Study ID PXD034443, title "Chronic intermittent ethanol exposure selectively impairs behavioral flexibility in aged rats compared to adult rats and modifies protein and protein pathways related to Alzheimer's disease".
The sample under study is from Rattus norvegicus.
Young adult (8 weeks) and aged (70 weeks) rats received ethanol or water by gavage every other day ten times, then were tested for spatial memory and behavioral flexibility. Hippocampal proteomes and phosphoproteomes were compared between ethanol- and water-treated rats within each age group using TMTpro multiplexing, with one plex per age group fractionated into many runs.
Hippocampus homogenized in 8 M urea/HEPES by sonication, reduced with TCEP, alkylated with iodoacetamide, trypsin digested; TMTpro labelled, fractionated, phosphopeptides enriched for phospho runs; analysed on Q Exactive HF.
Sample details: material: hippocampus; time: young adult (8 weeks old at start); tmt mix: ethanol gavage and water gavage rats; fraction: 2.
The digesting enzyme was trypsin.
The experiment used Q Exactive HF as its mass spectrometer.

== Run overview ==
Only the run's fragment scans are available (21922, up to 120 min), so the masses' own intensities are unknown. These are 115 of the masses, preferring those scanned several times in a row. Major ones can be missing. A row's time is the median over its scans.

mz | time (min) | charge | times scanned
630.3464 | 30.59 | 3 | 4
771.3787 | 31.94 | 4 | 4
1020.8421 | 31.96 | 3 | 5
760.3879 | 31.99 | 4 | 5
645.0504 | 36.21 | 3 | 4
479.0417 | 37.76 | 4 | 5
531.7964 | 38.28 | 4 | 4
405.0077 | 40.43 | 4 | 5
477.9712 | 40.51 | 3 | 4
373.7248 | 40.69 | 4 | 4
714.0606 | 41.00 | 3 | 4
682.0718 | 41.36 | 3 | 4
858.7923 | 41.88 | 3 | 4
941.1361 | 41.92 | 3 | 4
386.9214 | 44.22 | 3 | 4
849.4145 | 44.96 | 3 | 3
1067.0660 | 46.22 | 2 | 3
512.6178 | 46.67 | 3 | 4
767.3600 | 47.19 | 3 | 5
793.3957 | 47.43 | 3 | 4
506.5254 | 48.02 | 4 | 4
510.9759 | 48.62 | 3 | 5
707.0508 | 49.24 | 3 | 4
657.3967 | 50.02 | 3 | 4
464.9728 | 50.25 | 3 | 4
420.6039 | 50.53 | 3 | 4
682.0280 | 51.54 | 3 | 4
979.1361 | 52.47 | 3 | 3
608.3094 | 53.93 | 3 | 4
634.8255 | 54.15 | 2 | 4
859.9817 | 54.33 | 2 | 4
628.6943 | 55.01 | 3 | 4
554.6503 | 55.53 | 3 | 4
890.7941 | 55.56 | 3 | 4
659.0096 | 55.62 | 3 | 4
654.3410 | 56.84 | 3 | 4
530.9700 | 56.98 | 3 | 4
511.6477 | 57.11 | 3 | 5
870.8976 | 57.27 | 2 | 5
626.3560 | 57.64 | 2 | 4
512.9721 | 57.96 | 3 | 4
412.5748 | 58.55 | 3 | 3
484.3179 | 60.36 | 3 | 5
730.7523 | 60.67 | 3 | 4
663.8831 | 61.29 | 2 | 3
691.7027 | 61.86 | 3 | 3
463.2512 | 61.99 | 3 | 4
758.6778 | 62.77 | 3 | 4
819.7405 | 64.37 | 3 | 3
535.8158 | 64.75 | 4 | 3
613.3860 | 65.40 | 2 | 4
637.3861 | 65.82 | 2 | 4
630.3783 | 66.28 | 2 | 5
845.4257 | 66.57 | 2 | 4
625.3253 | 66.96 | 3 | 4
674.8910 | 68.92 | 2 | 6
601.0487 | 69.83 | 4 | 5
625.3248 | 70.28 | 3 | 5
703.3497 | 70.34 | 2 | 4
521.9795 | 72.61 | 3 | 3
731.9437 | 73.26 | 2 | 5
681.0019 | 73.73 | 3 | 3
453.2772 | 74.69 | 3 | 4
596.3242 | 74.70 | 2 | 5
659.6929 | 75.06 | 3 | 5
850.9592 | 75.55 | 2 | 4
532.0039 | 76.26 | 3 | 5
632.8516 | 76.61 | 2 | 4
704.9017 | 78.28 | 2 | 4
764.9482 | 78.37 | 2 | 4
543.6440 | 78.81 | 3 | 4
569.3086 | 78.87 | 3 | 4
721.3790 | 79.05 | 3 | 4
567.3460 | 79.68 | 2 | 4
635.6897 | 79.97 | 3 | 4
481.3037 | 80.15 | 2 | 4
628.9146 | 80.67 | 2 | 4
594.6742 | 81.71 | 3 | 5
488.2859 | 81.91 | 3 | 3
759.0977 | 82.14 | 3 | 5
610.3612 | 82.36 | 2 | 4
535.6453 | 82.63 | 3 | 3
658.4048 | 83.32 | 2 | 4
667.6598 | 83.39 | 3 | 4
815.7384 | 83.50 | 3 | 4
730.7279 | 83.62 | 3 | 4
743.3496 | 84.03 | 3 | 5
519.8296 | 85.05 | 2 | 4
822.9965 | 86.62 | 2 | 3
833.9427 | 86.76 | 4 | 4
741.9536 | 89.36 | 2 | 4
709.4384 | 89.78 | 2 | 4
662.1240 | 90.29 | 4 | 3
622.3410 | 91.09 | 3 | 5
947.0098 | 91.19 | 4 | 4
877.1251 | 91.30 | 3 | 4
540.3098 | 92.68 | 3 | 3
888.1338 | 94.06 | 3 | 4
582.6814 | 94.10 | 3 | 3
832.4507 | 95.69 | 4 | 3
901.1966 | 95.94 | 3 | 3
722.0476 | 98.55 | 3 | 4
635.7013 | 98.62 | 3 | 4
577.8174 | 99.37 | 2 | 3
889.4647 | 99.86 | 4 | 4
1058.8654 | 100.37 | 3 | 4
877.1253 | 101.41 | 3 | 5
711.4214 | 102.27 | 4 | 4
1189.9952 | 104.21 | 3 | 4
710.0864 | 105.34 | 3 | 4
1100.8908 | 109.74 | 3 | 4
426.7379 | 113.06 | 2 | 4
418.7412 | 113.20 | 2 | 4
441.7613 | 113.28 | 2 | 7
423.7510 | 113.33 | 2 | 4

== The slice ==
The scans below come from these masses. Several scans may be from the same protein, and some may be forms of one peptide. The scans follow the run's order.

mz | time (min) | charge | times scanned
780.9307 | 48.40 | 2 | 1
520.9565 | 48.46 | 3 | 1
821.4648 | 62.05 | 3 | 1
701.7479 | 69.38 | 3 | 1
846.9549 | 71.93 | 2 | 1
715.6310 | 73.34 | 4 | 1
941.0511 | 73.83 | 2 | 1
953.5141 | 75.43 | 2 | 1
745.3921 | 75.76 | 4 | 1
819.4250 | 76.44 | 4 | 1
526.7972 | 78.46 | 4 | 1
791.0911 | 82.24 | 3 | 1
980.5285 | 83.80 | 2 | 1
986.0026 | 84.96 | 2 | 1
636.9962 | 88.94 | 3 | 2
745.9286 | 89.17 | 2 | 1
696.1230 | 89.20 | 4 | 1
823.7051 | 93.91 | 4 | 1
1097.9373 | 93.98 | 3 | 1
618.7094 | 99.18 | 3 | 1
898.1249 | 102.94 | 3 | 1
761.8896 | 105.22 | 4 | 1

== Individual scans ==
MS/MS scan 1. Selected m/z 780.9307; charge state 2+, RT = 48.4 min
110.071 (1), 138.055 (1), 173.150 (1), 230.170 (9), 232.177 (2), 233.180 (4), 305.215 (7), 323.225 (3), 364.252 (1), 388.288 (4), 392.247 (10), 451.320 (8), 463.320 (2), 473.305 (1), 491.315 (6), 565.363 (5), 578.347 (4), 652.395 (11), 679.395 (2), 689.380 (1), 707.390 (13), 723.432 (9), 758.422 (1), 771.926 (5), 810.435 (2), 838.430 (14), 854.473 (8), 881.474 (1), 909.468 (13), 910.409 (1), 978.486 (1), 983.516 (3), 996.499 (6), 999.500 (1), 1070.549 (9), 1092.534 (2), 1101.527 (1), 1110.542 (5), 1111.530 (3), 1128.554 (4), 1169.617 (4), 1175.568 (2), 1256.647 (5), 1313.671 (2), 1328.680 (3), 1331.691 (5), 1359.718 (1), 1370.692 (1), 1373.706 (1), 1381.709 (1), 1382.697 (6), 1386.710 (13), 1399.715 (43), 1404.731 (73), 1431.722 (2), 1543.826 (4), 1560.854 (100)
Ranked matches:
1) [TMTpro]-SVSEMASNK[TMTpro] | secure
Peak assignments: 451.320 = y1, 565.363 = y2, 652.395 = y3, 723.432 = y4, 854.473 = y5, 983.516 = y6, 1070.549 = y7, 1169.617 = y8, 392.247 = b1, 491.315 = b2, 578.347 = b3, 707.390 = b4, 838.430 = b5, 909.468 = b6, 996.499 = b7, 1110.542 = b8, 473.305 = b2-H2O, 689.380 = b4-H2O, 978.486 = b7-H2O, 1092.534 = b8-H2O, 364.252 = a1, 463.320 = a2, 679.395 = a4, 810.435 = a5, 881.474 = a6, 771.926 = precursor-H2O 2+, 1560.854 = precursor, 305.215 = whole tag

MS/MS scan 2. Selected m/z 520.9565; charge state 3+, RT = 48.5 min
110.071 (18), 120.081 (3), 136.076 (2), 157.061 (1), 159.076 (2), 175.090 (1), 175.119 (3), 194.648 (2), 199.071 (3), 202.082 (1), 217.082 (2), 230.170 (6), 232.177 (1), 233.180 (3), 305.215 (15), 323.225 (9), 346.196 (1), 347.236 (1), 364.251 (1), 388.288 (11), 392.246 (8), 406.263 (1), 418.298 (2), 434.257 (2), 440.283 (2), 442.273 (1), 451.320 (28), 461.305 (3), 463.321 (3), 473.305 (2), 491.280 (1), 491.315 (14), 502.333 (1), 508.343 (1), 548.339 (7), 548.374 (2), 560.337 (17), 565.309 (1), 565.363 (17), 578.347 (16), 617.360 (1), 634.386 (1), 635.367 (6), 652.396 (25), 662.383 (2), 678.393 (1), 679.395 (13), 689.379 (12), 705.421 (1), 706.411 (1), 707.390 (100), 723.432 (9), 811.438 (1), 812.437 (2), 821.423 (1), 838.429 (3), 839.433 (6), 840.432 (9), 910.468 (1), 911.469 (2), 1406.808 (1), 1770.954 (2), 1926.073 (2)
The same neutral mass as scan 1, at another charge and at about the same time. Recurring here: scan 1's b2, b3, b4, b5, y1, y2, y3 and y4.
Ranked matches:
1) [TMTpro]-SVSEMASNK[TMTpro] | secure
Peak assignments: 451.320 = y1, 565.363 = y2, 652.396 = y3, 723.432 = y4, 392.246 = b1, 491.315 = b2, 578.347 = b3, 707.390 = b4, 838.429 = b5, 548.339 = y2-NH3, 634.386 = y3-H2O, 635.367 = y3-NH3, 705.421 = y4-H2O, 706.411 = y4-NH3, 473.305 = b2-H2O, 560.337 = b3-H2O, 689.379 = b4-H2O, 364.251 = a1, 463.321 = a2, 679.395 = a4, 159.076 = int AS, 199.071 = int SE-H2O, 202.082 = int SN, 217.082 = int SE, 305.215 = whole tag

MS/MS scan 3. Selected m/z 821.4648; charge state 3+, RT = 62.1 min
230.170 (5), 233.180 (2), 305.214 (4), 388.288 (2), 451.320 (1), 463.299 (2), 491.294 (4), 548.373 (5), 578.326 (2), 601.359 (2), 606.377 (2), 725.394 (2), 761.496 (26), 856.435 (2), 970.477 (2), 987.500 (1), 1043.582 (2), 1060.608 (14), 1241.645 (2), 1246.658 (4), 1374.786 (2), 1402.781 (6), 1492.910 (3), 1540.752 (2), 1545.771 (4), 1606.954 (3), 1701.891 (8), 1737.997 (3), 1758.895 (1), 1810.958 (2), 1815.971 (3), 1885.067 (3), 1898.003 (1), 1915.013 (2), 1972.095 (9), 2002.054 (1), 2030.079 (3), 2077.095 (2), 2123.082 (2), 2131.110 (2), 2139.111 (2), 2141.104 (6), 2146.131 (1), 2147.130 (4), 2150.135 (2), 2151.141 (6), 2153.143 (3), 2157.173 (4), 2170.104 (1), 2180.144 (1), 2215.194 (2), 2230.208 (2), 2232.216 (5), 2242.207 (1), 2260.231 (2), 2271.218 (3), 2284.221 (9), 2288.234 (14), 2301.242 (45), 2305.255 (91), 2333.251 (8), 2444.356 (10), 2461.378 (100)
Ranked matches:
1) [TMTpro]-WSFMNK[TMTpro]PSDGRPK[TMTpro] | secure
Peak assignments: 451.320 = y1, 548.373 = y2, 761.496 = y4, 1060.608 = y7, 1492.910 = y8, 1606.954 = y9, 1737.997 = y10, 1885.067 = y11, 1972.095 = y12, 491.294 = b1, 578.326 = b2, 725.394 = b3, 856.435 = b4, 970.477 = b5, 1402.781 = b6, 1701.891 = b9, 1915.013 = b11, 1043.582 = y7-NH3, 1898.003 = b11-NH3, 463.299 = a1, 1374.786 = a6, 305.214 = whole tag

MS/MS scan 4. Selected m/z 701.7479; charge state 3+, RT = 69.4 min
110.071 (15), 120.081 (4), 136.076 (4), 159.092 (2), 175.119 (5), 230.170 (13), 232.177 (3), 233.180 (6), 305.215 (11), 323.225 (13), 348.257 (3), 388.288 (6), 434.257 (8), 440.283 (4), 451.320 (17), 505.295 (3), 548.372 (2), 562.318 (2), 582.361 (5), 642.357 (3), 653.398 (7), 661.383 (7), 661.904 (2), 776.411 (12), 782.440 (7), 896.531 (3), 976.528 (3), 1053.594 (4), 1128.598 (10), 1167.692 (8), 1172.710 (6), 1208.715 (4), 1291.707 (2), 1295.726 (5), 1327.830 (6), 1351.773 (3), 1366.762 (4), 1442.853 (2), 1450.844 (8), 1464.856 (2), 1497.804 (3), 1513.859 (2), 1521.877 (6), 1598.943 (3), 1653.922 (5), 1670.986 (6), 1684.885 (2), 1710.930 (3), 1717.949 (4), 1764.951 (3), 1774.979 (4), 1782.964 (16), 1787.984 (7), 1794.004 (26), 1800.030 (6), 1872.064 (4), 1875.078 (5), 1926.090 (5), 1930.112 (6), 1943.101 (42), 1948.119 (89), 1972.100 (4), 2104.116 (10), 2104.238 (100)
Ranked matches:
1) [TMTpro]-EAGVDK[TMTpro]LEAMK[TMTpro] | secure
Peak assignments: 451.320 = y1, 582.361 = y2, 653.398 = y3, 782.440 = y4, 1327.830 = y6, 1442.853 = y7, 1598.943 = y9, 434.257 = b1, 505.295 = b2, 562.318 = b3, 661.383 = b4, 776.411 = b5, 1208.715 = b6, 1450.844 = b8, 1521.877 = b9, 305.215 = whole tag

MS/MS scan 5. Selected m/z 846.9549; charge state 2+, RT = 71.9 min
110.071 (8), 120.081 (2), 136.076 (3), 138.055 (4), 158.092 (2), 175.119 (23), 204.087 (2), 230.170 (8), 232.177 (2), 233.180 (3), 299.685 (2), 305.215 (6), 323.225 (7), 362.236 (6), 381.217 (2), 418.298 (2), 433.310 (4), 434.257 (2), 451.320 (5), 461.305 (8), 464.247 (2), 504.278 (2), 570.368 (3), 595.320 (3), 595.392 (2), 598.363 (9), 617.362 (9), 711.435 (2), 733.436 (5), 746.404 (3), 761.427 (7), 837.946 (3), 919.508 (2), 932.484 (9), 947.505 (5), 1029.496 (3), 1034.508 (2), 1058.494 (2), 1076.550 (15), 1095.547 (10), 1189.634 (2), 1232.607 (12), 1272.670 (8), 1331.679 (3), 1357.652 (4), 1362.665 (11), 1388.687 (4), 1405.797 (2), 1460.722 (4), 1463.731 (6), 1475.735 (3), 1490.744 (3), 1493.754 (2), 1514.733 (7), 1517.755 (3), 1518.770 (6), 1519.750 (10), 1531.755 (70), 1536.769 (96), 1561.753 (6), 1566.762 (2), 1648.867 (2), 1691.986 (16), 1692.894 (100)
Ranked matches:
1) [TMTpro]-GVHYWELTIDR | secure
Peak assignments: 175.119 = y1, 504.278 = y4, 617.362 = y5, 746.404 = y6, 932.484 = y7, 1095.547 = y8, 1232.607 = y9, 1331.679 = y10, 362.236 = b1, 461.305 = b2, 598.363 = b3, 761.427 = b4, 947.505 = b5, 1076.550 = b6, 1189.634 = b7, 595.320 = b7 2+, 158.092 = y1-NH3, 1272.670 = b8-H2O, 433.310 = a2, 570.368 = a3, 733.436 = a4, 919.508 = a5, 837.946 = precursor-H2O 2+, 1692.894 = precursor, 110.071 = imm H, 136.076 = imm Y, 305.215 = whole tag

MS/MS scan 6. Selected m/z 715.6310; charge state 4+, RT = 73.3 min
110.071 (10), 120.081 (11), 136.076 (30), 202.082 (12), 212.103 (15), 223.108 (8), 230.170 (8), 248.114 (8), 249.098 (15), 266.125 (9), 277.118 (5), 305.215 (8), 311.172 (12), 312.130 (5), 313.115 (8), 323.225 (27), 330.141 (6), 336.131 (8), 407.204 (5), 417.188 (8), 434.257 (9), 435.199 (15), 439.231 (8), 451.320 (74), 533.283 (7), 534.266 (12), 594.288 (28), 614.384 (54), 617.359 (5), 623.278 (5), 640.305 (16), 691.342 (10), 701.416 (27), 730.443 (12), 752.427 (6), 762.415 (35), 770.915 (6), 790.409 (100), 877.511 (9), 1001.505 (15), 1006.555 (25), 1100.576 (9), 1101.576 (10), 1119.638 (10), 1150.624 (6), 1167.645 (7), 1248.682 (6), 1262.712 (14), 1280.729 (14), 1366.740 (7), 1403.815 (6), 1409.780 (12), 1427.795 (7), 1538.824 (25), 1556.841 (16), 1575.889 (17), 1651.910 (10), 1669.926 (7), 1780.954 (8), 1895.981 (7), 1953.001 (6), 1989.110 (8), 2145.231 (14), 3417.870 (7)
Ranked matches:
1) [TMTpro]-QHSVVPSQIFELEDGTSSYK[TMTpro] | probable
Peak assignments: 451.320 = y1, 614.384 = y2, 701.416 = y3, 1167.645 = b8, 1280.729 = b9, 1427.795 = b10, 1556.841 = b11, 1669.926 = b12, 1150.624 = b8-NH3, 1262.712 = b9-H2O, 1409.780 = b10-H2O, 1538.824 = b11-H2O, 1651.910 = b12-H2O, 1780.954 = b13-H2O, 1895.981 = b14-H2O, 1953.001 = b15-H2O, 277.118 = int FE, 110.071 = imm H, 120.081 = imm F, 136.076 = imm Y, 305.215 = whole tag

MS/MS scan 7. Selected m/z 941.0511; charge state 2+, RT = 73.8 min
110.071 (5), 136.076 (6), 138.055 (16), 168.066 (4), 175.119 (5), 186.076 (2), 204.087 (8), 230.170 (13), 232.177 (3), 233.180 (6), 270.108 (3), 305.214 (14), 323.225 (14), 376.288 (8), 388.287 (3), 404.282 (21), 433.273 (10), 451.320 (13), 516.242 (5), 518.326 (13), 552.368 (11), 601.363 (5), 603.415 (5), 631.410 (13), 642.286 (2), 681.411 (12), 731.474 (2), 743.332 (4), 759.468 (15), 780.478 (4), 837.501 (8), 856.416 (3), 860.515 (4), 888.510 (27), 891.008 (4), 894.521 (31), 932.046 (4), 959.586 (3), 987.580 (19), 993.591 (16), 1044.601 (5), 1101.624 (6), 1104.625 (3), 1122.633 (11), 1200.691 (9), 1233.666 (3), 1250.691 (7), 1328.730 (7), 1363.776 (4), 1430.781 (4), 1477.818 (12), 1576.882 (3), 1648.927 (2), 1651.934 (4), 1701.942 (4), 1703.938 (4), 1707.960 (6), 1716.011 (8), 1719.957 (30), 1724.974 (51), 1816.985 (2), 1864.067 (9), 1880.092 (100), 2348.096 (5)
Ranked matches:
1) [TMTpro]-VNLQEVGGVETK[TMTpro] | secure
Peak assignments: 451.320 = y1, 552.368 = y2, 681.411 = y3, 780.478 = y4, 837.501 = y5, 894.521 = y6, 993.591 = y7, 1122.633 = y8, 1250.691 = y9, 1363.776 = y10, 1477.818 = y11, 404.282 = b1, 518.326 = b2, 631.410 = b3, 759.468 = b4, 888.510 = b5, 987.580 = b6, 1044.601 = b7, 1101.624 = b8, 1200.691 = b9, 1430.781 = b11, 1104.625 = y8-H2O, 1233.666 = y9-NH3, 376.288 = a1, 603.415 = a3, 731.474 = a4, 860.515 = a5, 959.586 = a6, 932.046 = precursor-H2O 2+, 305.214 = whole tag

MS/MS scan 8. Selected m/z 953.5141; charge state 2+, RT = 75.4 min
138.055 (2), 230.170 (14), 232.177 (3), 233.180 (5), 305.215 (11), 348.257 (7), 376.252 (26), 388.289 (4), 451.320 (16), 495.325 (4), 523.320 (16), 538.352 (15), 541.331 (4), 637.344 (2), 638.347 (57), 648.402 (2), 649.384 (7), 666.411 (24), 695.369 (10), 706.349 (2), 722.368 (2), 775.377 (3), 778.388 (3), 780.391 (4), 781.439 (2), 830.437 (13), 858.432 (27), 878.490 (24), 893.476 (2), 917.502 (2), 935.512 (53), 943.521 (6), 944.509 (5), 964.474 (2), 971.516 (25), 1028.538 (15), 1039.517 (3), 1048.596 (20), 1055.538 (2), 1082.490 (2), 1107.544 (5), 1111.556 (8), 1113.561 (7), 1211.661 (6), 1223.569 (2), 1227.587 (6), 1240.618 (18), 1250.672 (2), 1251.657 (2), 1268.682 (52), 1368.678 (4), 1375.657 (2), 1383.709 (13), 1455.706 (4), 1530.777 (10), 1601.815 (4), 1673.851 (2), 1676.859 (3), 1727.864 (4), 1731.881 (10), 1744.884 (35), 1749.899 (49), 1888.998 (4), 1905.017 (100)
Ranked matches:
1) [TMTpro]-AFN[Deamidated]GYLGPDQSK[TMTpro] | secure
Peak assignments: 451.320 = y1, 538.352 = y2, 666.411 = y3, 781.439 = y4, 878.490 = y5, 935.512 = y6, 1048.596 = y7, 1211.661 = y8, 1268.682 = y9, 1383.709 = y10, 1530.777 = y11, 376.252 = b1, 523.320 = b2, 638.347 = b3, 695.369 = b4, 858.432 = b5, 971.516 = b6, 1028.538 = b7, 1240.618 = b9, 1368.678 = b10, 1455.706 = b11, 648.402 = y3-H2O, 649.384 = y3-NH3, 917.502 = y6-H2O, 1250.672 = y9-H2O, 1251.657 = y9-NH3, 348.257 = a1, 495.325 = a2, 830.437 = a5, 943.521 = a6, 944.509 = precursor-H2O 2+, 305.215 = whole tag

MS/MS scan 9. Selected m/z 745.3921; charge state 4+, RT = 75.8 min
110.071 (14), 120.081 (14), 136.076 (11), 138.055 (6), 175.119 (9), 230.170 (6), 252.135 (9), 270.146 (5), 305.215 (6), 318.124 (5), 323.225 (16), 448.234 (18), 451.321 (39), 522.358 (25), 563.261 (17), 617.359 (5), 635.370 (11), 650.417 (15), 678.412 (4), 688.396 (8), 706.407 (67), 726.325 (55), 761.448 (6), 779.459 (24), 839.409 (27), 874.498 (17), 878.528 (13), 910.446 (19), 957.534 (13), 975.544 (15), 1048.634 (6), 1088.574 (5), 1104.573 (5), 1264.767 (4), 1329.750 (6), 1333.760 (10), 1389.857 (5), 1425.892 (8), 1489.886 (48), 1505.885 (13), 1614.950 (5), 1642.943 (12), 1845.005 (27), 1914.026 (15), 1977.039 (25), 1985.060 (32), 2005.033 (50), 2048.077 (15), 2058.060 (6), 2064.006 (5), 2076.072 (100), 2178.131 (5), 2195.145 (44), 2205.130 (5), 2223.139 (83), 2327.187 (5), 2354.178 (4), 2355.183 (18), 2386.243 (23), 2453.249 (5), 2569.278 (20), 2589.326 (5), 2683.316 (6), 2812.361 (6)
Ranked matches:
1) [TMTpro]-QTTAPATM[Oxidation]STAASGTTMGLVEQAK[TMTpro] isolated at M+1 | probable
Peak assignments: 451.321 = y1, 522.358 = y2, 650.417 = y3, 779.459 = y4, 878.528 = y5, 1048.634 = y7, 635.370 = b3, 706.407 = b4, 874.498 = b6, 975.544 = b7, 761.448 = y4-H2O, 617.359 = b3-H2O, 688.396 = b4-H2O, 957.534 = b7-H2O, 1104.573 = b8-H2O, 678.412 = a4, 252.135 = int TAP-H2O, 270.146 = int TAP, 305.215 = whole tag

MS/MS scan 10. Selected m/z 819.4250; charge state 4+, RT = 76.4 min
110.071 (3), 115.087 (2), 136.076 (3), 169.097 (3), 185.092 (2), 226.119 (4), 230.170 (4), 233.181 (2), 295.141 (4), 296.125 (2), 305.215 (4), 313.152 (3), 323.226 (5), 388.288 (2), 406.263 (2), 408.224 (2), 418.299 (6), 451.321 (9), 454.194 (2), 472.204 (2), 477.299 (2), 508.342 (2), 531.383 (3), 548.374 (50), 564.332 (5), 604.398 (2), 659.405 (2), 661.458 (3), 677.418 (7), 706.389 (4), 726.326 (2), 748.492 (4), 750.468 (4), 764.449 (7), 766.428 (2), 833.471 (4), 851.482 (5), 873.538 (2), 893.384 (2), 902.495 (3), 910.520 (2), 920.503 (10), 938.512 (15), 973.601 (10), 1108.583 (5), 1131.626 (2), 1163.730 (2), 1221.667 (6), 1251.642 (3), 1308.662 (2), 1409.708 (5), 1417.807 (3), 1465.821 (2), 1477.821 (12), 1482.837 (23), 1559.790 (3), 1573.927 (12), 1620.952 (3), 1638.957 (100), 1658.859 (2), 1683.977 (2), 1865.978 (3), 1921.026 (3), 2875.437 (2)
Ranked matches:
1) [TMTpro]-TASISSSPSEGTPAVGSYGC[Carbamidomethyl]TPQSLPK[TMTpro] | secure
Peak assignments: 451.321 = y1, 548.374 = y2, 661.458 = y3, 748.492 = y4, 973.601 = y6, 1865.978 = y15, 406.263 = b1, 477.299 = b2, 564.332 = b3, 677.418 = b4, 764.449 = b5, 851.482 = b6, 938.512 = b7, 1251.642 = b10, 1308.662 = b11, 1409.708 = b12, 659.405 = b4-H2O, 833.471 = b6-H2O, 920.503 = b7-H2O, 1559.790 = b14-H2O, 1658.859 = b15-H2O, 910.520 = a7, 295.141 = int PQS-H2O, 313.152 = int PQS, 472.204 = int PSEGT, 136.076 = imm Y, 305.215 = whole tag

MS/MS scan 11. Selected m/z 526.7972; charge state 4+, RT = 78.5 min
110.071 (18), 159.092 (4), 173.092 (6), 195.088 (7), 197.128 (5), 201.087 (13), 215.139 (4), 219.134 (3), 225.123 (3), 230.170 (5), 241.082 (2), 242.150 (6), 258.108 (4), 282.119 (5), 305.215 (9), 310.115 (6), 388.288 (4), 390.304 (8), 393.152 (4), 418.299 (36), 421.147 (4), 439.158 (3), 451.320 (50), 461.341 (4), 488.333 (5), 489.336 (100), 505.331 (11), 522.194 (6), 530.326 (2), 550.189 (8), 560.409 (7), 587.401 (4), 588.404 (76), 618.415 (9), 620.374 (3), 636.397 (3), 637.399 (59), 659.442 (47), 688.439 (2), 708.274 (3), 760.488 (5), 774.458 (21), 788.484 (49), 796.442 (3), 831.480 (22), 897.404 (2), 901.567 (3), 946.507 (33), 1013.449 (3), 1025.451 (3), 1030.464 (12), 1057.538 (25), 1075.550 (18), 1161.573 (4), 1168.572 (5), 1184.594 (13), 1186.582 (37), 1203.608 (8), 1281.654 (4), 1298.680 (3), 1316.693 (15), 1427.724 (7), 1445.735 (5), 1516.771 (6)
Ranked matches:
1) [TMTpro]-LAVAELQEN[Deamidated]GHWK[TMTpro] | secure
Peak assignments: 451.320 = y1, 637.399 = y2, 774.458 = y3, 831.480 = y4, 946.507 = y5, 1075.550 = y6, 1203.608 = y7, 1316.693 = y8, 1445.735 = y9, 1516.771 = y10, 418.299 = b1, 489.336 = b2, 588.404 = b3, 659.442 = b4, 788.484 = b5, 901.567 = b6, 620.374 = y2-NH3, 1057.538 = y6-H2O, 1186.582 = y7-NH3, 1298.680 = y8-H2O, 1427.724 = y9-H2O, 390.304 = a1, 461.341 = a2, 560.409 = a3, 760.488 = a5, 173.092 = int AE-CO, 195.088 = int GH, 201.087 = int AE, 242.150 = int LQ, 258.108 = int QE, 310.115 = int N[Deamidated]GH, 439.158 = int EN[Deamidated]GH, 110.071 = imm H, 159.092 = imm W, 305.215 = whole tag

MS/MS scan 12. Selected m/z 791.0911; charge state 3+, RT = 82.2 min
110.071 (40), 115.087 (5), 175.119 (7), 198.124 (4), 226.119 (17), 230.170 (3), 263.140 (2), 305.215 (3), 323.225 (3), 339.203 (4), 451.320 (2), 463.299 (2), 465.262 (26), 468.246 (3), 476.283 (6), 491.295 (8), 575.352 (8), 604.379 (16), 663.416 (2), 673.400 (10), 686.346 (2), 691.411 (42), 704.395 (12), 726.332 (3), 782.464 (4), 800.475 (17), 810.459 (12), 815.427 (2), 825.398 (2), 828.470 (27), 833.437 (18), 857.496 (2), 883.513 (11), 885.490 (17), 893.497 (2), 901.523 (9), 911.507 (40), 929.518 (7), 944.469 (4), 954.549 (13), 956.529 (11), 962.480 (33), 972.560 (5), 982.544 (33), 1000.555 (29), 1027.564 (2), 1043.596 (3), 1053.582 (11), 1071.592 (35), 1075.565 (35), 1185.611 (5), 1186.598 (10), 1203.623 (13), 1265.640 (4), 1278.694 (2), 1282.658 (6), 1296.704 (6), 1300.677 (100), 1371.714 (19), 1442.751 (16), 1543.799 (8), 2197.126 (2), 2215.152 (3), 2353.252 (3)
Ranked matches:
1) [TMTpro]-WLSHTAAPQIEEEVSLTR | secure
Peak assignments: 175.119 = y1, 476.283 = y4, 575.352 = y5, 704.395 = y6, 833.437 = y7, 962.480 = y8, 1075.565 = y9, 1203.623 = y10, 1300.677 = y11, 1371.714 = y12, 1442.751 = y13, 1543.799 = y14, 491.295 = b1, 604.379 = b2, 691.411 = b3, 828.470 = b4, 929.518 = b5, 465.262 = b5 2+, 1000.555 = b6, 1071.592 = b7, 1296.704 = b9, 815.427 = y7-H2O, 944.469 = y8-H2O, 1185.611 = y10-H2O, 1186.598 = y10-NH3, 1282.658 = y11-H2O, 673.400 = b3-H2O, 810.459 = b4-H2O, 911.507 = b5-H2O, 982.544 = b6-H2O, 1053.582 = b7-H2O, 1278.694 = b9-H2O, 463.299 = a1, 663.416 = a3, 800.475 = a4, 901.523 = a5, 972.560 = a6, 1043.596 = a7, 198.124 = int PQ-CO, 226.119 = int PQ, 339.203 = int PQI, 468.246 = int PQIE, 726.332 = int PQIEEE, 110.071 = imm H, 305.215 = whole tag

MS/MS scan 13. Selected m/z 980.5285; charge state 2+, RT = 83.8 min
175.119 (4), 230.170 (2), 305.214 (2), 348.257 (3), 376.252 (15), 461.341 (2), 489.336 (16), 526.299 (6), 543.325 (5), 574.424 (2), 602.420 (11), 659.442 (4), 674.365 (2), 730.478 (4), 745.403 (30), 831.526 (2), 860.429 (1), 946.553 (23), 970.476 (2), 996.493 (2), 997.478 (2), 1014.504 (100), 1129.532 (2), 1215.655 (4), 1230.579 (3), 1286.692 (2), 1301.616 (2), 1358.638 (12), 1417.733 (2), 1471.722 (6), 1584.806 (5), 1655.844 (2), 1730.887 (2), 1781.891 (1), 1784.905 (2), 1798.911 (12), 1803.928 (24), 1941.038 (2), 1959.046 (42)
Ranked matches:
1) [TMTpro]-ALIGATDPGDAMPGTIR | secure
Peak assignments: 175.119 = y1, 543.325 = y5, 674.365 = y6, 745.403 = y7, 860.429 = y8, 1014.504 = y10, 1129.532 = y11, 1230.579 = y12, 1301.616 = y13, 1358.638 = y14, 1471.722 = y15, 1584.806 = y16, 376.252 = b1, 489.336 = b2, 602.420 = b3, 659.442 = b4, 730.478 = b5, 831.526 = b6, 946.553 = b7, 1215.655 = b10, 1286.692 = b11, 1417.733 = b12, 526.299 = y5-NH3, 996.493 = y10-H2O, 997.478 = y10-NH3, 348.257 = a1, 461.341 = a2, 574.424 = a3, 305.214 = whole tag

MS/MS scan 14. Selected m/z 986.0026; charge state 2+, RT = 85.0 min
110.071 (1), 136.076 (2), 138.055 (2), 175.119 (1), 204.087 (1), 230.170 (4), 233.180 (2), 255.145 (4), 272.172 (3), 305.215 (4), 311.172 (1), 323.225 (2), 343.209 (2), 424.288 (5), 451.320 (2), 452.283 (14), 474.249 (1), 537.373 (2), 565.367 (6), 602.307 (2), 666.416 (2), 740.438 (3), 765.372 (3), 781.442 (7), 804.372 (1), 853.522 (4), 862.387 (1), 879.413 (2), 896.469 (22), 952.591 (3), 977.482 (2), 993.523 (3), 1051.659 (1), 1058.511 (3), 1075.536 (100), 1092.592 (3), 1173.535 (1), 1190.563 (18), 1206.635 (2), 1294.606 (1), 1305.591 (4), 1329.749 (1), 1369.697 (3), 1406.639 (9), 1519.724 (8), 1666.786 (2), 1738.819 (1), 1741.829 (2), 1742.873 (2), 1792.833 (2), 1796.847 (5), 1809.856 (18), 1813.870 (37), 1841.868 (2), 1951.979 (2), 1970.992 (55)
Ranked matches:
1) [TMTpro]-FITDDPVNYQMAPR | secure
Peak assignments: 175.119 = y1, 272.172 = y2, 343.209 = y3, 474.249 = y4, 602.307 = y5, 765.372 = y6, 879.413 = y7, 1075.536 = y9, 1190.563 = y10, 1305.591 = y11, 1406.639 = y12, 1519.724 = y13, 452.283 = b1, 565.367 = b2, 666.416 = b3, 781.442 = b4, 896.469 = b5, 993.523 = b6, 1092.592 = b7, 1206.635 = b8, 1369.697 = b9, 255.145 = y2-NH3, 862.387 = y7-NH3, 1058.511 = y9-NH3, 1173.535 = y10-NH3, 424.288 = a1, 537.373 = a2, 977.482 = precursor-NH3 2+, 1970.992 = precursor, 311.172 = int PVN, 136.076 = imm Y, 305.215 = whole tag

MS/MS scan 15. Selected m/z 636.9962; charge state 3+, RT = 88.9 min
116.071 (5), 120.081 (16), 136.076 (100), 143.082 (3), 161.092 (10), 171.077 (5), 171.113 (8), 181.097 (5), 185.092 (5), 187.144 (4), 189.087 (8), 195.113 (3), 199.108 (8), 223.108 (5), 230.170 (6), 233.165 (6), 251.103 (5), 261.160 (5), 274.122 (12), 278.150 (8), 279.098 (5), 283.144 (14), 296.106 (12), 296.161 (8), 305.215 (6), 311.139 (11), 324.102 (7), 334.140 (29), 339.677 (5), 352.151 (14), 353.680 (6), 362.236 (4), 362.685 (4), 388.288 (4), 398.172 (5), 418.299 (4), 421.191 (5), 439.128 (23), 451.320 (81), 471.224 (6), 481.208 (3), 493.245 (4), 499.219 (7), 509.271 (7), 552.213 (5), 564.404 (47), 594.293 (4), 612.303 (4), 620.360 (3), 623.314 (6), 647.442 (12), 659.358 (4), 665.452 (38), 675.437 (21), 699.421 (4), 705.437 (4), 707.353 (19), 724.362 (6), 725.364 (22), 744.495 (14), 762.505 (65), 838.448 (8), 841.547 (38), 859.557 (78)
Ranked matches:
1) TSYFLC[Carbamidomethyl]YDPPTIK[TMTpro] | secure
Peak assignments: 451.320 = y1, 564.404 = y2, 665.452 = y3, 762.505 = y4, 859.557 = y5, 189.087 = b2, 352.151 = b3, 499.219 = b4, 612.303 = b5, 647.442 = y3-H2O, 744.495 = y4-H2O, 841.547 = y5-H2O, 171.077 = b2-H2O, 334.140 = b3-H2O, 481.208 = b4-H2O, 594.293 = b5-H2O, 161.092 = a2, 471.224 = a4, 171.113 = int PT-CO, 181.097 = int PT-H2O, 195.113 = int PP, 199.108 = int PT, 223.108 = int SY-CO, 233.165 = int FL-CO, 251.103 = int SY, 261.160 = int FL, 274.122 = int LC[Carbamidomethyl], 278.150 = int PPT-H2O, 279.098 = int YD, 283.144 = int YF-CO, 296.106 = int C[Carbamidomethyl]Y-CO, 296.161 = int PPT, 311.139 = int YF, 324.102 = int C[Carbamidomethyl]Y, 398.172 = int SYF, 421.191 = int FLC[Carbamidomethyl], 439.128 = int C[Carbamidomethyl]YD, 552.213 = int LC[Carbamidomethyl]YD, 120.081 = imm F, 136.076 = imm Y, 305.215 = whole tag

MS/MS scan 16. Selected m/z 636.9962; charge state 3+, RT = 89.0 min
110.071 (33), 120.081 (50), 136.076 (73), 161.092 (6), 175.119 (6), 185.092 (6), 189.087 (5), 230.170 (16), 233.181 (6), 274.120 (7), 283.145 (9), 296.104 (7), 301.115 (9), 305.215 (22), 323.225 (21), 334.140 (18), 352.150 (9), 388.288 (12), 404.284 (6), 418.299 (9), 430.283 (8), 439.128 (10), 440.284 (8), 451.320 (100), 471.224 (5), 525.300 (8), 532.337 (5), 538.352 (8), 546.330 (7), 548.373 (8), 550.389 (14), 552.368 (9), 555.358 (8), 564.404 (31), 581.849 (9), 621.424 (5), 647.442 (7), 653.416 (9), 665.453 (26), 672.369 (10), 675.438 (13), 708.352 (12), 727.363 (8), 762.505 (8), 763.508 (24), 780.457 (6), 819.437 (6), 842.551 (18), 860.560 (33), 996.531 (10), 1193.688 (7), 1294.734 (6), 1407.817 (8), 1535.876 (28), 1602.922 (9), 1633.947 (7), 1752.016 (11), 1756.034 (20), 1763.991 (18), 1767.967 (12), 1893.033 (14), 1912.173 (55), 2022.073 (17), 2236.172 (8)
Same precursor as scan 15 and at about the same time. Shared peaks include scan 15's b2, b3, y1, y2, y3 and y4.
Ranked matches:
1) TSYFLC[Carbamidomethyl]YDPPTIK[TMTpro] | secure
Peak assignments: 451.320 = y1, 564.404 = y2, 665.453 = y3, 762.505 = y4, 430.283 = y5 2+, 189.087 = b2, 352.150 = b3, 647.442 = y3-H2O, 334.140 = b3-H2O, 161.092 = a2, 439.128 = int C[Carbamidomethyl]YD, 120.081 = imm F, 136.076 = imm Y, 305.215 = whole tag

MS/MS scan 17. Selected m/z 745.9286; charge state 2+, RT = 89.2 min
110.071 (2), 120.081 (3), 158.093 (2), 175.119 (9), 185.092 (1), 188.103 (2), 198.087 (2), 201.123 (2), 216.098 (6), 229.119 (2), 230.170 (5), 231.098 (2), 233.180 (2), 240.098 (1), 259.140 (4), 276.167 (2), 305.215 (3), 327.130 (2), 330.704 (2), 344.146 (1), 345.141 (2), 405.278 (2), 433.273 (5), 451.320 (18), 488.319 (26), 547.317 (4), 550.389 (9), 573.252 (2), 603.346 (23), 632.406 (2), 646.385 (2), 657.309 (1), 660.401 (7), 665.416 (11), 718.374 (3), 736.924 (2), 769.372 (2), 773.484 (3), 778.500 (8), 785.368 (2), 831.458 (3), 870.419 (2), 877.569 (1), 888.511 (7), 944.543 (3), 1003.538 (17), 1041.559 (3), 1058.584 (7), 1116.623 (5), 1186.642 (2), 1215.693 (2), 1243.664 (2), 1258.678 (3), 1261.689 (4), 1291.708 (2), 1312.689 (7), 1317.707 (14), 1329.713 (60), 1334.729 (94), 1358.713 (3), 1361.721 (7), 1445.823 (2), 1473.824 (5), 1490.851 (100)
Ranked matches:
1) [TMTpro]-QNLLDDLVTR | secure
Peak assignments: 175.119 = y1, 276.167 = y2, 488.319 = y4, 603.346 = y5, 718.374 = y6, 831.458 = y7, 944.543 = y8, 1058.584 = y9, 433.273 = b1, 547.317 = b2, 660.401 = b3, 773.484 = b4, 888.511 = b5, 1003.538 = b6, 1116.623 = b7, 1215.693 = b8, 158.093 = y1-NH3, 259.140 = y2-NH3, 1041.559 = y9-NH3, 405.278 = a1, 632.406 = a3, 736.924 = precursor-H2O 2+, 1490.851 = precursor, 344.146 = int LDD, 305.215 = whole tag

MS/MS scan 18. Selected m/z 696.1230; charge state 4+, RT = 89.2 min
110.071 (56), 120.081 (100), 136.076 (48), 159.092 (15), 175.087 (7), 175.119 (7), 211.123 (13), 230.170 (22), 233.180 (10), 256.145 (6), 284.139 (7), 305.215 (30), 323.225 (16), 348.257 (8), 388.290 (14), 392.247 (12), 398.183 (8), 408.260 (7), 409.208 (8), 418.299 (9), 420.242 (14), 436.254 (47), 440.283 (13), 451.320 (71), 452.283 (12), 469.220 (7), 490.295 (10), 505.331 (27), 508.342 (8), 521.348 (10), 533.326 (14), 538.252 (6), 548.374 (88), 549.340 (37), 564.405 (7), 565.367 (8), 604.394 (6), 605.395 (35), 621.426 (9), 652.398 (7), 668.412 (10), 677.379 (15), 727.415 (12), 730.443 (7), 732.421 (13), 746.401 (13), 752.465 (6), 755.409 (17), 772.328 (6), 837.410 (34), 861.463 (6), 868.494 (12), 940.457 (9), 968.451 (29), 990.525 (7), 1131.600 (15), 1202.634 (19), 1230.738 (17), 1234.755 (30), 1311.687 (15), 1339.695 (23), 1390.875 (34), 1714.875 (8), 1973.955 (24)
Ranked matches:
1) [TMTpro]-SLPQTGNEAHLFDSGDIFPK[TMTpro] | secure
Peak assignments: 451.320 = y1, 548.374 = y2, 392.247 = b1, 505.331 = b2, 730.443 = b4, 1131.600 = b8, 1202.634 = b9, 1339.695 = b10, 1714.875 = b13, 1973.955 = b16, 1311.687 = y9-H2O, 110.071 = imm H, 120.081 = imm F, 305.215 = whole tag

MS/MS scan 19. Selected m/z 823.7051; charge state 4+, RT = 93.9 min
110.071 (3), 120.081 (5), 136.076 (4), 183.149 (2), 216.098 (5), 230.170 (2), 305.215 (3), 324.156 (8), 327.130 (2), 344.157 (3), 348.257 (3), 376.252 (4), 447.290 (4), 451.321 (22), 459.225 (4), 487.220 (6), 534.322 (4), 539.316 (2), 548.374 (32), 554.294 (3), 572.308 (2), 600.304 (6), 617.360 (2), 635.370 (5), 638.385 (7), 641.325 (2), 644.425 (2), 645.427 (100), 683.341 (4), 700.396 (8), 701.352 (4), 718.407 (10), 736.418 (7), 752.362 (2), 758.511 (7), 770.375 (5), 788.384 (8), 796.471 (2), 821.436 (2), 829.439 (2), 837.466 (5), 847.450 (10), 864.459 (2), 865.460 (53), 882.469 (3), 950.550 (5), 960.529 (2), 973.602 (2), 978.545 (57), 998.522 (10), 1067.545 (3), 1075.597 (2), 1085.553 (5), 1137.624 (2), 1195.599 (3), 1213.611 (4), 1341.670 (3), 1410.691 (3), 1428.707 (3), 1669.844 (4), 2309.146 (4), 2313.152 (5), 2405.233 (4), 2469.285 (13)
Ranked matches:
1) [TMTpro]-AASTTELPPEYLTSPLSQQSQLPPK[TMTpro] | secure
Peak assignments: 451.321 = y1, 548.374 = y2, 645.427 = y3, 758.511 = y4, 973.602 = y6, 376.252 = b1, 447.290 = b2, 534.322 = b3, 635.370 = b4, 736.418 = b5, 865.460 = b6, 978.545 = b7, 1075.597 = b8, 617.360 = b4-H2O, 718.407 = b5-H2O, 847.450 = b6-H2O, 960.529 = b7-H2O, 348.257 = a1, 837.466 = a6, 950.550 = a7, 216.098 = int SQ, 324.156 = int PPE, 344.157 = int SQQ, 487.220 = int PPEY, 554.294 = int PLSQQ, 600.304 = int PPEYL, 641.325 = int PLSQQS, 701.352 = int PPEYLT, 136.076 = imm Y, 305.215 = whole tag

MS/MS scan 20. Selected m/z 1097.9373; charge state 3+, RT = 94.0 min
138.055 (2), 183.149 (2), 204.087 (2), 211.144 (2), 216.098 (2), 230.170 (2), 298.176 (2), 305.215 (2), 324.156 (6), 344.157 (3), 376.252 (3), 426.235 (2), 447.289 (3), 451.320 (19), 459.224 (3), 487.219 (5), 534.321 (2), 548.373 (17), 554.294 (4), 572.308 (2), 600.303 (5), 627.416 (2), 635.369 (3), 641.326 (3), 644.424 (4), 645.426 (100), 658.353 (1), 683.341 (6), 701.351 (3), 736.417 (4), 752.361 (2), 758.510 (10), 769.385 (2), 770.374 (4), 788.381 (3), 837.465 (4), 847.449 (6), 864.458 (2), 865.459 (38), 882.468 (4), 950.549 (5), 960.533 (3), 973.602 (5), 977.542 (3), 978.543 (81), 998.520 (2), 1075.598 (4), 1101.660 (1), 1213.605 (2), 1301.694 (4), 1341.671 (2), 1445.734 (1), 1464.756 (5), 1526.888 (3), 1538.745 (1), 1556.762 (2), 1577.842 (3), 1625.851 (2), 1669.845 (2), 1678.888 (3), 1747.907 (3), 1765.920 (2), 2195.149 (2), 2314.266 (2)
Same neutral mass as scan 19, in a different charge state and at about the same time. Recurring here: that scan's b6, b7, b8, y1, y2, y3, y4 and y6.
Ranked matches:
1) [TMTpro]-AASTTELPPEYLTSPLSQQSQLPPK[TMTpro] | secure
Peak assignments: 451.320 = y1, 548.373 = y2, 645.426 = y3, 758.510 = y4, 973.602 = y6, 1101.660 = y7, 1526.888 = y11, 2314.266 = y18, 376.252 = b1, 447.289 = b2, 534.321 = b3, 635.369 = b4, 736.417 = b5, 865.459 = b6, 978.543 = b7, 1075.598 = b8, 1301.694 = b10, 1464.756 = b11, 1577.842 = b12, 1678.888 = b13, 1765.920 = b14, 627.416 = y3-H2O, 847.449 = b6-H2O, 960.533 = b7-H2O, 1747.907 = b14-H2O, 837.465 = a6, 950.549 = a7, 183.149 = int LP-CO, 211.144 = int LP, 216.098 = int SQ, 298.176 = int SPL, 324.156 = int PPE, 344.157 = int SQQ, 426.235 = int PLSQ, 487.219 = int PPEY, 554.294 = int PLSQQ, 600.303 = int PPEYL, 641.326 = int PLSQQS, 701.351 = int PPEYLT, 305.215 = whole tag

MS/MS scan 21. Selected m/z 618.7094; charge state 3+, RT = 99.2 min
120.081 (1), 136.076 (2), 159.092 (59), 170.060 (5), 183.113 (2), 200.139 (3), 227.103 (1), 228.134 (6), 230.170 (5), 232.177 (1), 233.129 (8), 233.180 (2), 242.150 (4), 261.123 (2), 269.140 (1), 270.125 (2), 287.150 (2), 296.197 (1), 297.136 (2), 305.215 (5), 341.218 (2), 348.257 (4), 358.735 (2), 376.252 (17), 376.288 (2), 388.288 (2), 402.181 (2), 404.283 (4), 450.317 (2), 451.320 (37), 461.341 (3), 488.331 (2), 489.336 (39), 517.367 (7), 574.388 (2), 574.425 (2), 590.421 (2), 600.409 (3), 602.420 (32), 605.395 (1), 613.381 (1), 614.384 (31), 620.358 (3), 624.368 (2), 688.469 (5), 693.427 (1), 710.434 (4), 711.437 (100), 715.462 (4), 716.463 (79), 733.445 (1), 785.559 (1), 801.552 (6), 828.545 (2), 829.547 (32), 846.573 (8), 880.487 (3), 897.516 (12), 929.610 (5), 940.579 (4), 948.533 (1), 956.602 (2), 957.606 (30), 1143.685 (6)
Ranked matches:
1) [TMTpro]-AILNLQWPYK[TMTpro] | secure
Peak assignments: 451.320 = y1, 614.384 = y2, 711.437 = y3, 897.516 = y4, 376.252 = b1, 489.336 = b2, 602.420 = b3, 716.463 = b4, 829.547 = b5, 957.606 = b6, 1143.685 = b7, 693.427 = y3-H2O, 880.487 = y4-NH3, 940.579 = b6-NH3, 348.257 = a1, 461.341 = a2, 574.425 = a3, 688.469 = a4, 801.552 = a5, 929.610 = a6, 200.139 = int LN-CO, 228.134 = int LN, 233.129 = int PY-CO, 242.150 = int LQ, 261.123 = int PY, 341.218 = int ILN, 136.076 = imm Y, 159.092 = imm W, 305.215 = whole tag

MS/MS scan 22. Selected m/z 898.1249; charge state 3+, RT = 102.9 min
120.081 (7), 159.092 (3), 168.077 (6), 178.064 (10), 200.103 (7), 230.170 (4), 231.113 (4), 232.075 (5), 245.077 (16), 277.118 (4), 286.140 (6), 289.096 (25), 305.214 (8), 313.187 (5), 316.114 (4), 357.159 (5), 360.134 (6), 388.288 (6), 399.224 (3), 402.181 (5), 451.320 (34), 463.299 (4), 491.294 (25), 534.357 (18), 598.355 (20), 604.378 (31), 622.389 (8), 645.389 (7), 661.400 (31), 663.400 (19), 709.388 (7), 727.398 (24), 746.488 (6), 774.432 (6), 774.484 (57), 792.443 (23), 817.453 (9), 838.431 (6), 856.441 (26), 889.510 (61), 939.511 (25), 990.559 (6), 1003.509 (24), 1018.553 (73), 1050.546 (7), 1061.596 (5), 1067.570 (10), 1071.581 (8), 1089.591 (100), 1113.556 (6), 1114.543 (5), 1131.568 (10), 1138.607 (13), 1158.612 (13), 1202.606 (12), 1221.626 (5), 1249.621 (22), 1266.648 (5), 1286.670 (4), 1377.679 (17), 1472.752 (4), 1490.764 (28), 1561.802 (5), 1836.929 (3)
Ranked matches:
1) [TMTpro]-WLGLDEAC[Carbamidomethyl]QLAQFEEM[Oxidation]K[TMTpro] | secure
Peak assignments: 451.320 = y1, 598.355 = y2, 727.398 = y3, 856.441 = y4, 1003.509 = y5, 1131.568 = y6, 1202.606 = y7, 491.294 = b1, 604.378 = b2, 661.400 = b3, 774.484 = b4, 889.510 = b5, 1018.553 = b6, 1089.591 = b7, 1249.621 = b8, 1377.679 = b9, 1490.764 = b10, 1561.802 = b11, 1836.929 = b13, 534.357 = y2-CH4SO, 663.400 = y3-CH4SO, 709.388 = y3-H2O, 792.443 = y4-CH4SO, 838.431 = y4-H2O, 939.511 = y5-CH4SO, 1067.570 = y6-CH4SO, 1113.556 = y6-H2O, 1114.543 = y6-NH3, 1138.607 = y7-CH4SO, 1071.581 = b7-H2O, 1472.752 = b10-H2O, 463.299 = a1, 746.488 = a4, 990.559 = a6, 1061.596 = a7, 1221.626 = a8, 200.103 = int AQ, 232.075 = int AC[Carbamidomethyl], 245.077 = int DE, 277.118 = int FE, 286.140 = int GLD, 289.096 = int C[Carbamidomethyl]Q, 313.187 = int QLA, 316.114 = int DEA, 360.134 = int AC[Carbamidomethyl]Q, 399.224 = int LGLD, 402.181 = int C[Carbamidomethyl]QL, 120.081 = imm F, 159.092 = imm W, 305.214 = whole tag

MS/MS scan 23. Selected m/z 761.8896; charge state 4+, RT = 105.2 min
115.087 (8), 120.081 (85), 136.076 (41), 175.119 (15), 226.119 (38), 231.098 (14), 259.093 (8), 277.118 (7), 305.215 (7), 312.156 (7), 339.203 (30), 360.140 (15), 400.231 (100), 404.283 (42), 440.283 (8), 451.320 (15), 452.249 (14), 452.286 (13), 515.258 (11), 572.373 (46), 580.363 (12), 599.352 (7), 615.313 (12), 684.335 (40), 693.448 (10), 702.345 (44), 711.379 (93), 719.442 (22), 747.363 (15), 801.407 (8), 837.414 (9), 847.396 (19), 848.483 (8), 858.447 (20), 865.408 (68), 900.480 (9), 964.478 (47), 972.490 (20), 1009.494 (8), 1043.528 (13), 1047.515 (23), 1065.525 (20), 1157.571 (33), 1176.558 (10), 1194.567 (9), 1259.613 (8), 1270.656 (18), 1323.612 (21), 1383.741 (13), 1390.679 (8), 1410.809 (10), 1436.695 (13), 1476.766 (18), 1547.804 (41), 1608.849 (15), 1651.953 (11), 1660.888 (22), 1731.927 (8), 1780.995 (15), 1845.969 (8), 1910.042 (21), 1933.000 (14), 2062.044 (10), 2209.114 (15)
Ranked matches:
1) [TMTpro]-M[Oxidation]YSYVTEELPQLINANFPVDPQR | secure
Peak assignments: 175.119 = y1, 400.231 = y3, 515.258 = y4, 711.379 = y6, 858.447 = y7, 972.490 = y8, 1043.528 = y9, 1157.571 = y10, 1270.656 = y11, 1383.741 = y12, 1608.849 = y14, 452.249 = b1, 615.313 = b2, 702.345 = b3, 865.408 = b4, 964.478 = b5, 1065.525 = b6, 1194.567 = b7, 1323.612 = b8, 1436.695 = b9, 684.335 = b3-H2O, 801.407 = b4-CH4SO, 847.396 = b4-H2O, 900.480 = b5-CH4SO, 1047.515 = b6-H2O, 1176.558 = b7-H2O, 1259.613 = b8-CH4SO, 837.414 = a4, 226.119 = int PQ, 231.098 = int TE, 259.093 = int EE, 312.156 = int PVD, 339.203 = int LPQ, 360.140 = int TEE, 452.286 = int LPQL, 120.081 = imm F, 136.076 = imm Y, 305.215 = whole tag

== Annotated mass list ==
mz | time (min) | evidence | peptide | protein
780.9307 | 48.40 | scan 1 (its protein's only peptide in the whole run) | [TMTpro]-SVSEMASNK[TMTpro] | Pde4b (or a close relative) (rests on one peptide)
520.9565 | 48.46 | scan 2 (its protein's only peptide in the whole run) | [TMTpro]-SVSEMASNK[TMTpro] | Pde4b (or a close relative) (rests on one peptide)
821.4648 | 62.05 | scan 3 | [TMTpro]-WSFMNK[TMTpro]PSDGRPK[TMTpro] | Ndufv1
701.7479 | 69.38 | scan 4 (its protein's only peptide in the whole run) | [TMTpro]-EAGVDK[TMTpro]LEAMK[TMTpro] | Mtrr (rests on one peptide)
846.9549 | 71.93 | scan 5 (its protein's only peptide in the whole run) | [TMTpro]-GVHYWELTIDR | Trim9 (rests on one peptide)
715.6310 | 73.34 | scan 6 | [TMTpro]-QHSVVPSQIFELEDGTSSYK[TMTpro] | Hnrnpll
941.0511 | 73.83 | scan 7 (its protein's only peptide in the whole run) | [TMTpro]-VNLQEVGGVETK[TMTpro] | Snx25 (rests on one peptide)
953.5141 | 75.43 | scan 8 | [TMTpro]-AFN[Deamidated]GYLGPDQSK[TMTpro] | Esd
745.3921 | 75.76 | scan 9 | [TMTpro]-QTTAPATM[Oxidation]STAASGTTMGLVEQAK[TMTpro] isolated at M+1 | Camk2b
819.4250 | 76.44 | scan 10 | [TMTpro]-TASISSSPSEGTPAVGSYGC[Carbamidomethyl]TPQSLPK[TMTpro] | Larp1
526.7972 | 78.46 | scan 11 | [TMTpro]-LAVAELQEN[Deamidated]GHWK[TMTpro] | Pgm2l1
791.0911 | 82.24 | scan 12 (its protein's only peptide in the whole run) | [TMTpro]-WLSHTAAPQIEEEVSLTR | Nup98 (rests on one peptide)
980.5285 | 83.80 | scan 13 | [TMTpro]-ALIGATDPGDAMPGTIR | Nme3
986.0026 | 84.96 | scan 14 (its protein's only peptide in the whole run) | [TMTpro]-FITDDPVNYQMAPR | Slco1c1 (rests on one peptide)
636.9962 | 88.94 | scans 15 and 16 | TSYFLC[Carbamidomethyl]YDPPTIK[TMTpro] | Pgm2l1
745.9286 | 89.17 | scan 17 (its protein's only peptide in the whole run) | [TMTpro]-QNLLDDLVTR | Stx8 (rests on one peptide)
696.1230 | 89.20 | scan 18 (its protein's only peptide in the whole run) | [TMTpro]-SLPQTGNEAHLFDSGDIFPK[TMTpro] | Washc2 (rests on one peptide)
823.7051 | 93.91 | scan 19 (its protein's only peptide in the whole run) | [TMTpro]-AASTTELPPEYLTSPLSQQSQLPPK[TMTpro] | Hgs (rests on one peptide)
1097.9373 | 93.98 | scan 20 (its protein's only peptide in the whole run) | [TMTpro]-AASTTELPPEYLTSPLSQQSQLPPK[TMTpro] | Hgs (rests on one peptide)
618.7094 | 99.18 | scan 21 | [TMTpro]-AILNLQWPYK[TMTpro] | Itgav
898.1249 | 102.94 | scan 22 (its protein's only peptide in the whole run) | [TMTpro]-WLGLDEAC[Carbamidomethyl]QLAQFEEM[Oxidation]K[TMTpro] | Nudt2 (rests on one peptide)
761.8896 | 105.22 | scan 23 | [TMTpro]-M[Oxidation]YSYVTEELPQLINANFPVDPQR | Esd

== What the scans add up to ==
- Scans 8 and 23: 2 peptides of S-formylglutathione hydrolase (Esd, B0BNE5). These scans cover residues 120-142 and 187-198 of its 282 residues.
- Scans 11, 15 and 16: 2 peptides of RCG40012, isoform CRA_a (Pgm2l1, A6I6M0). These scans cover residues 338-350 and 488-500 of its 621 residues.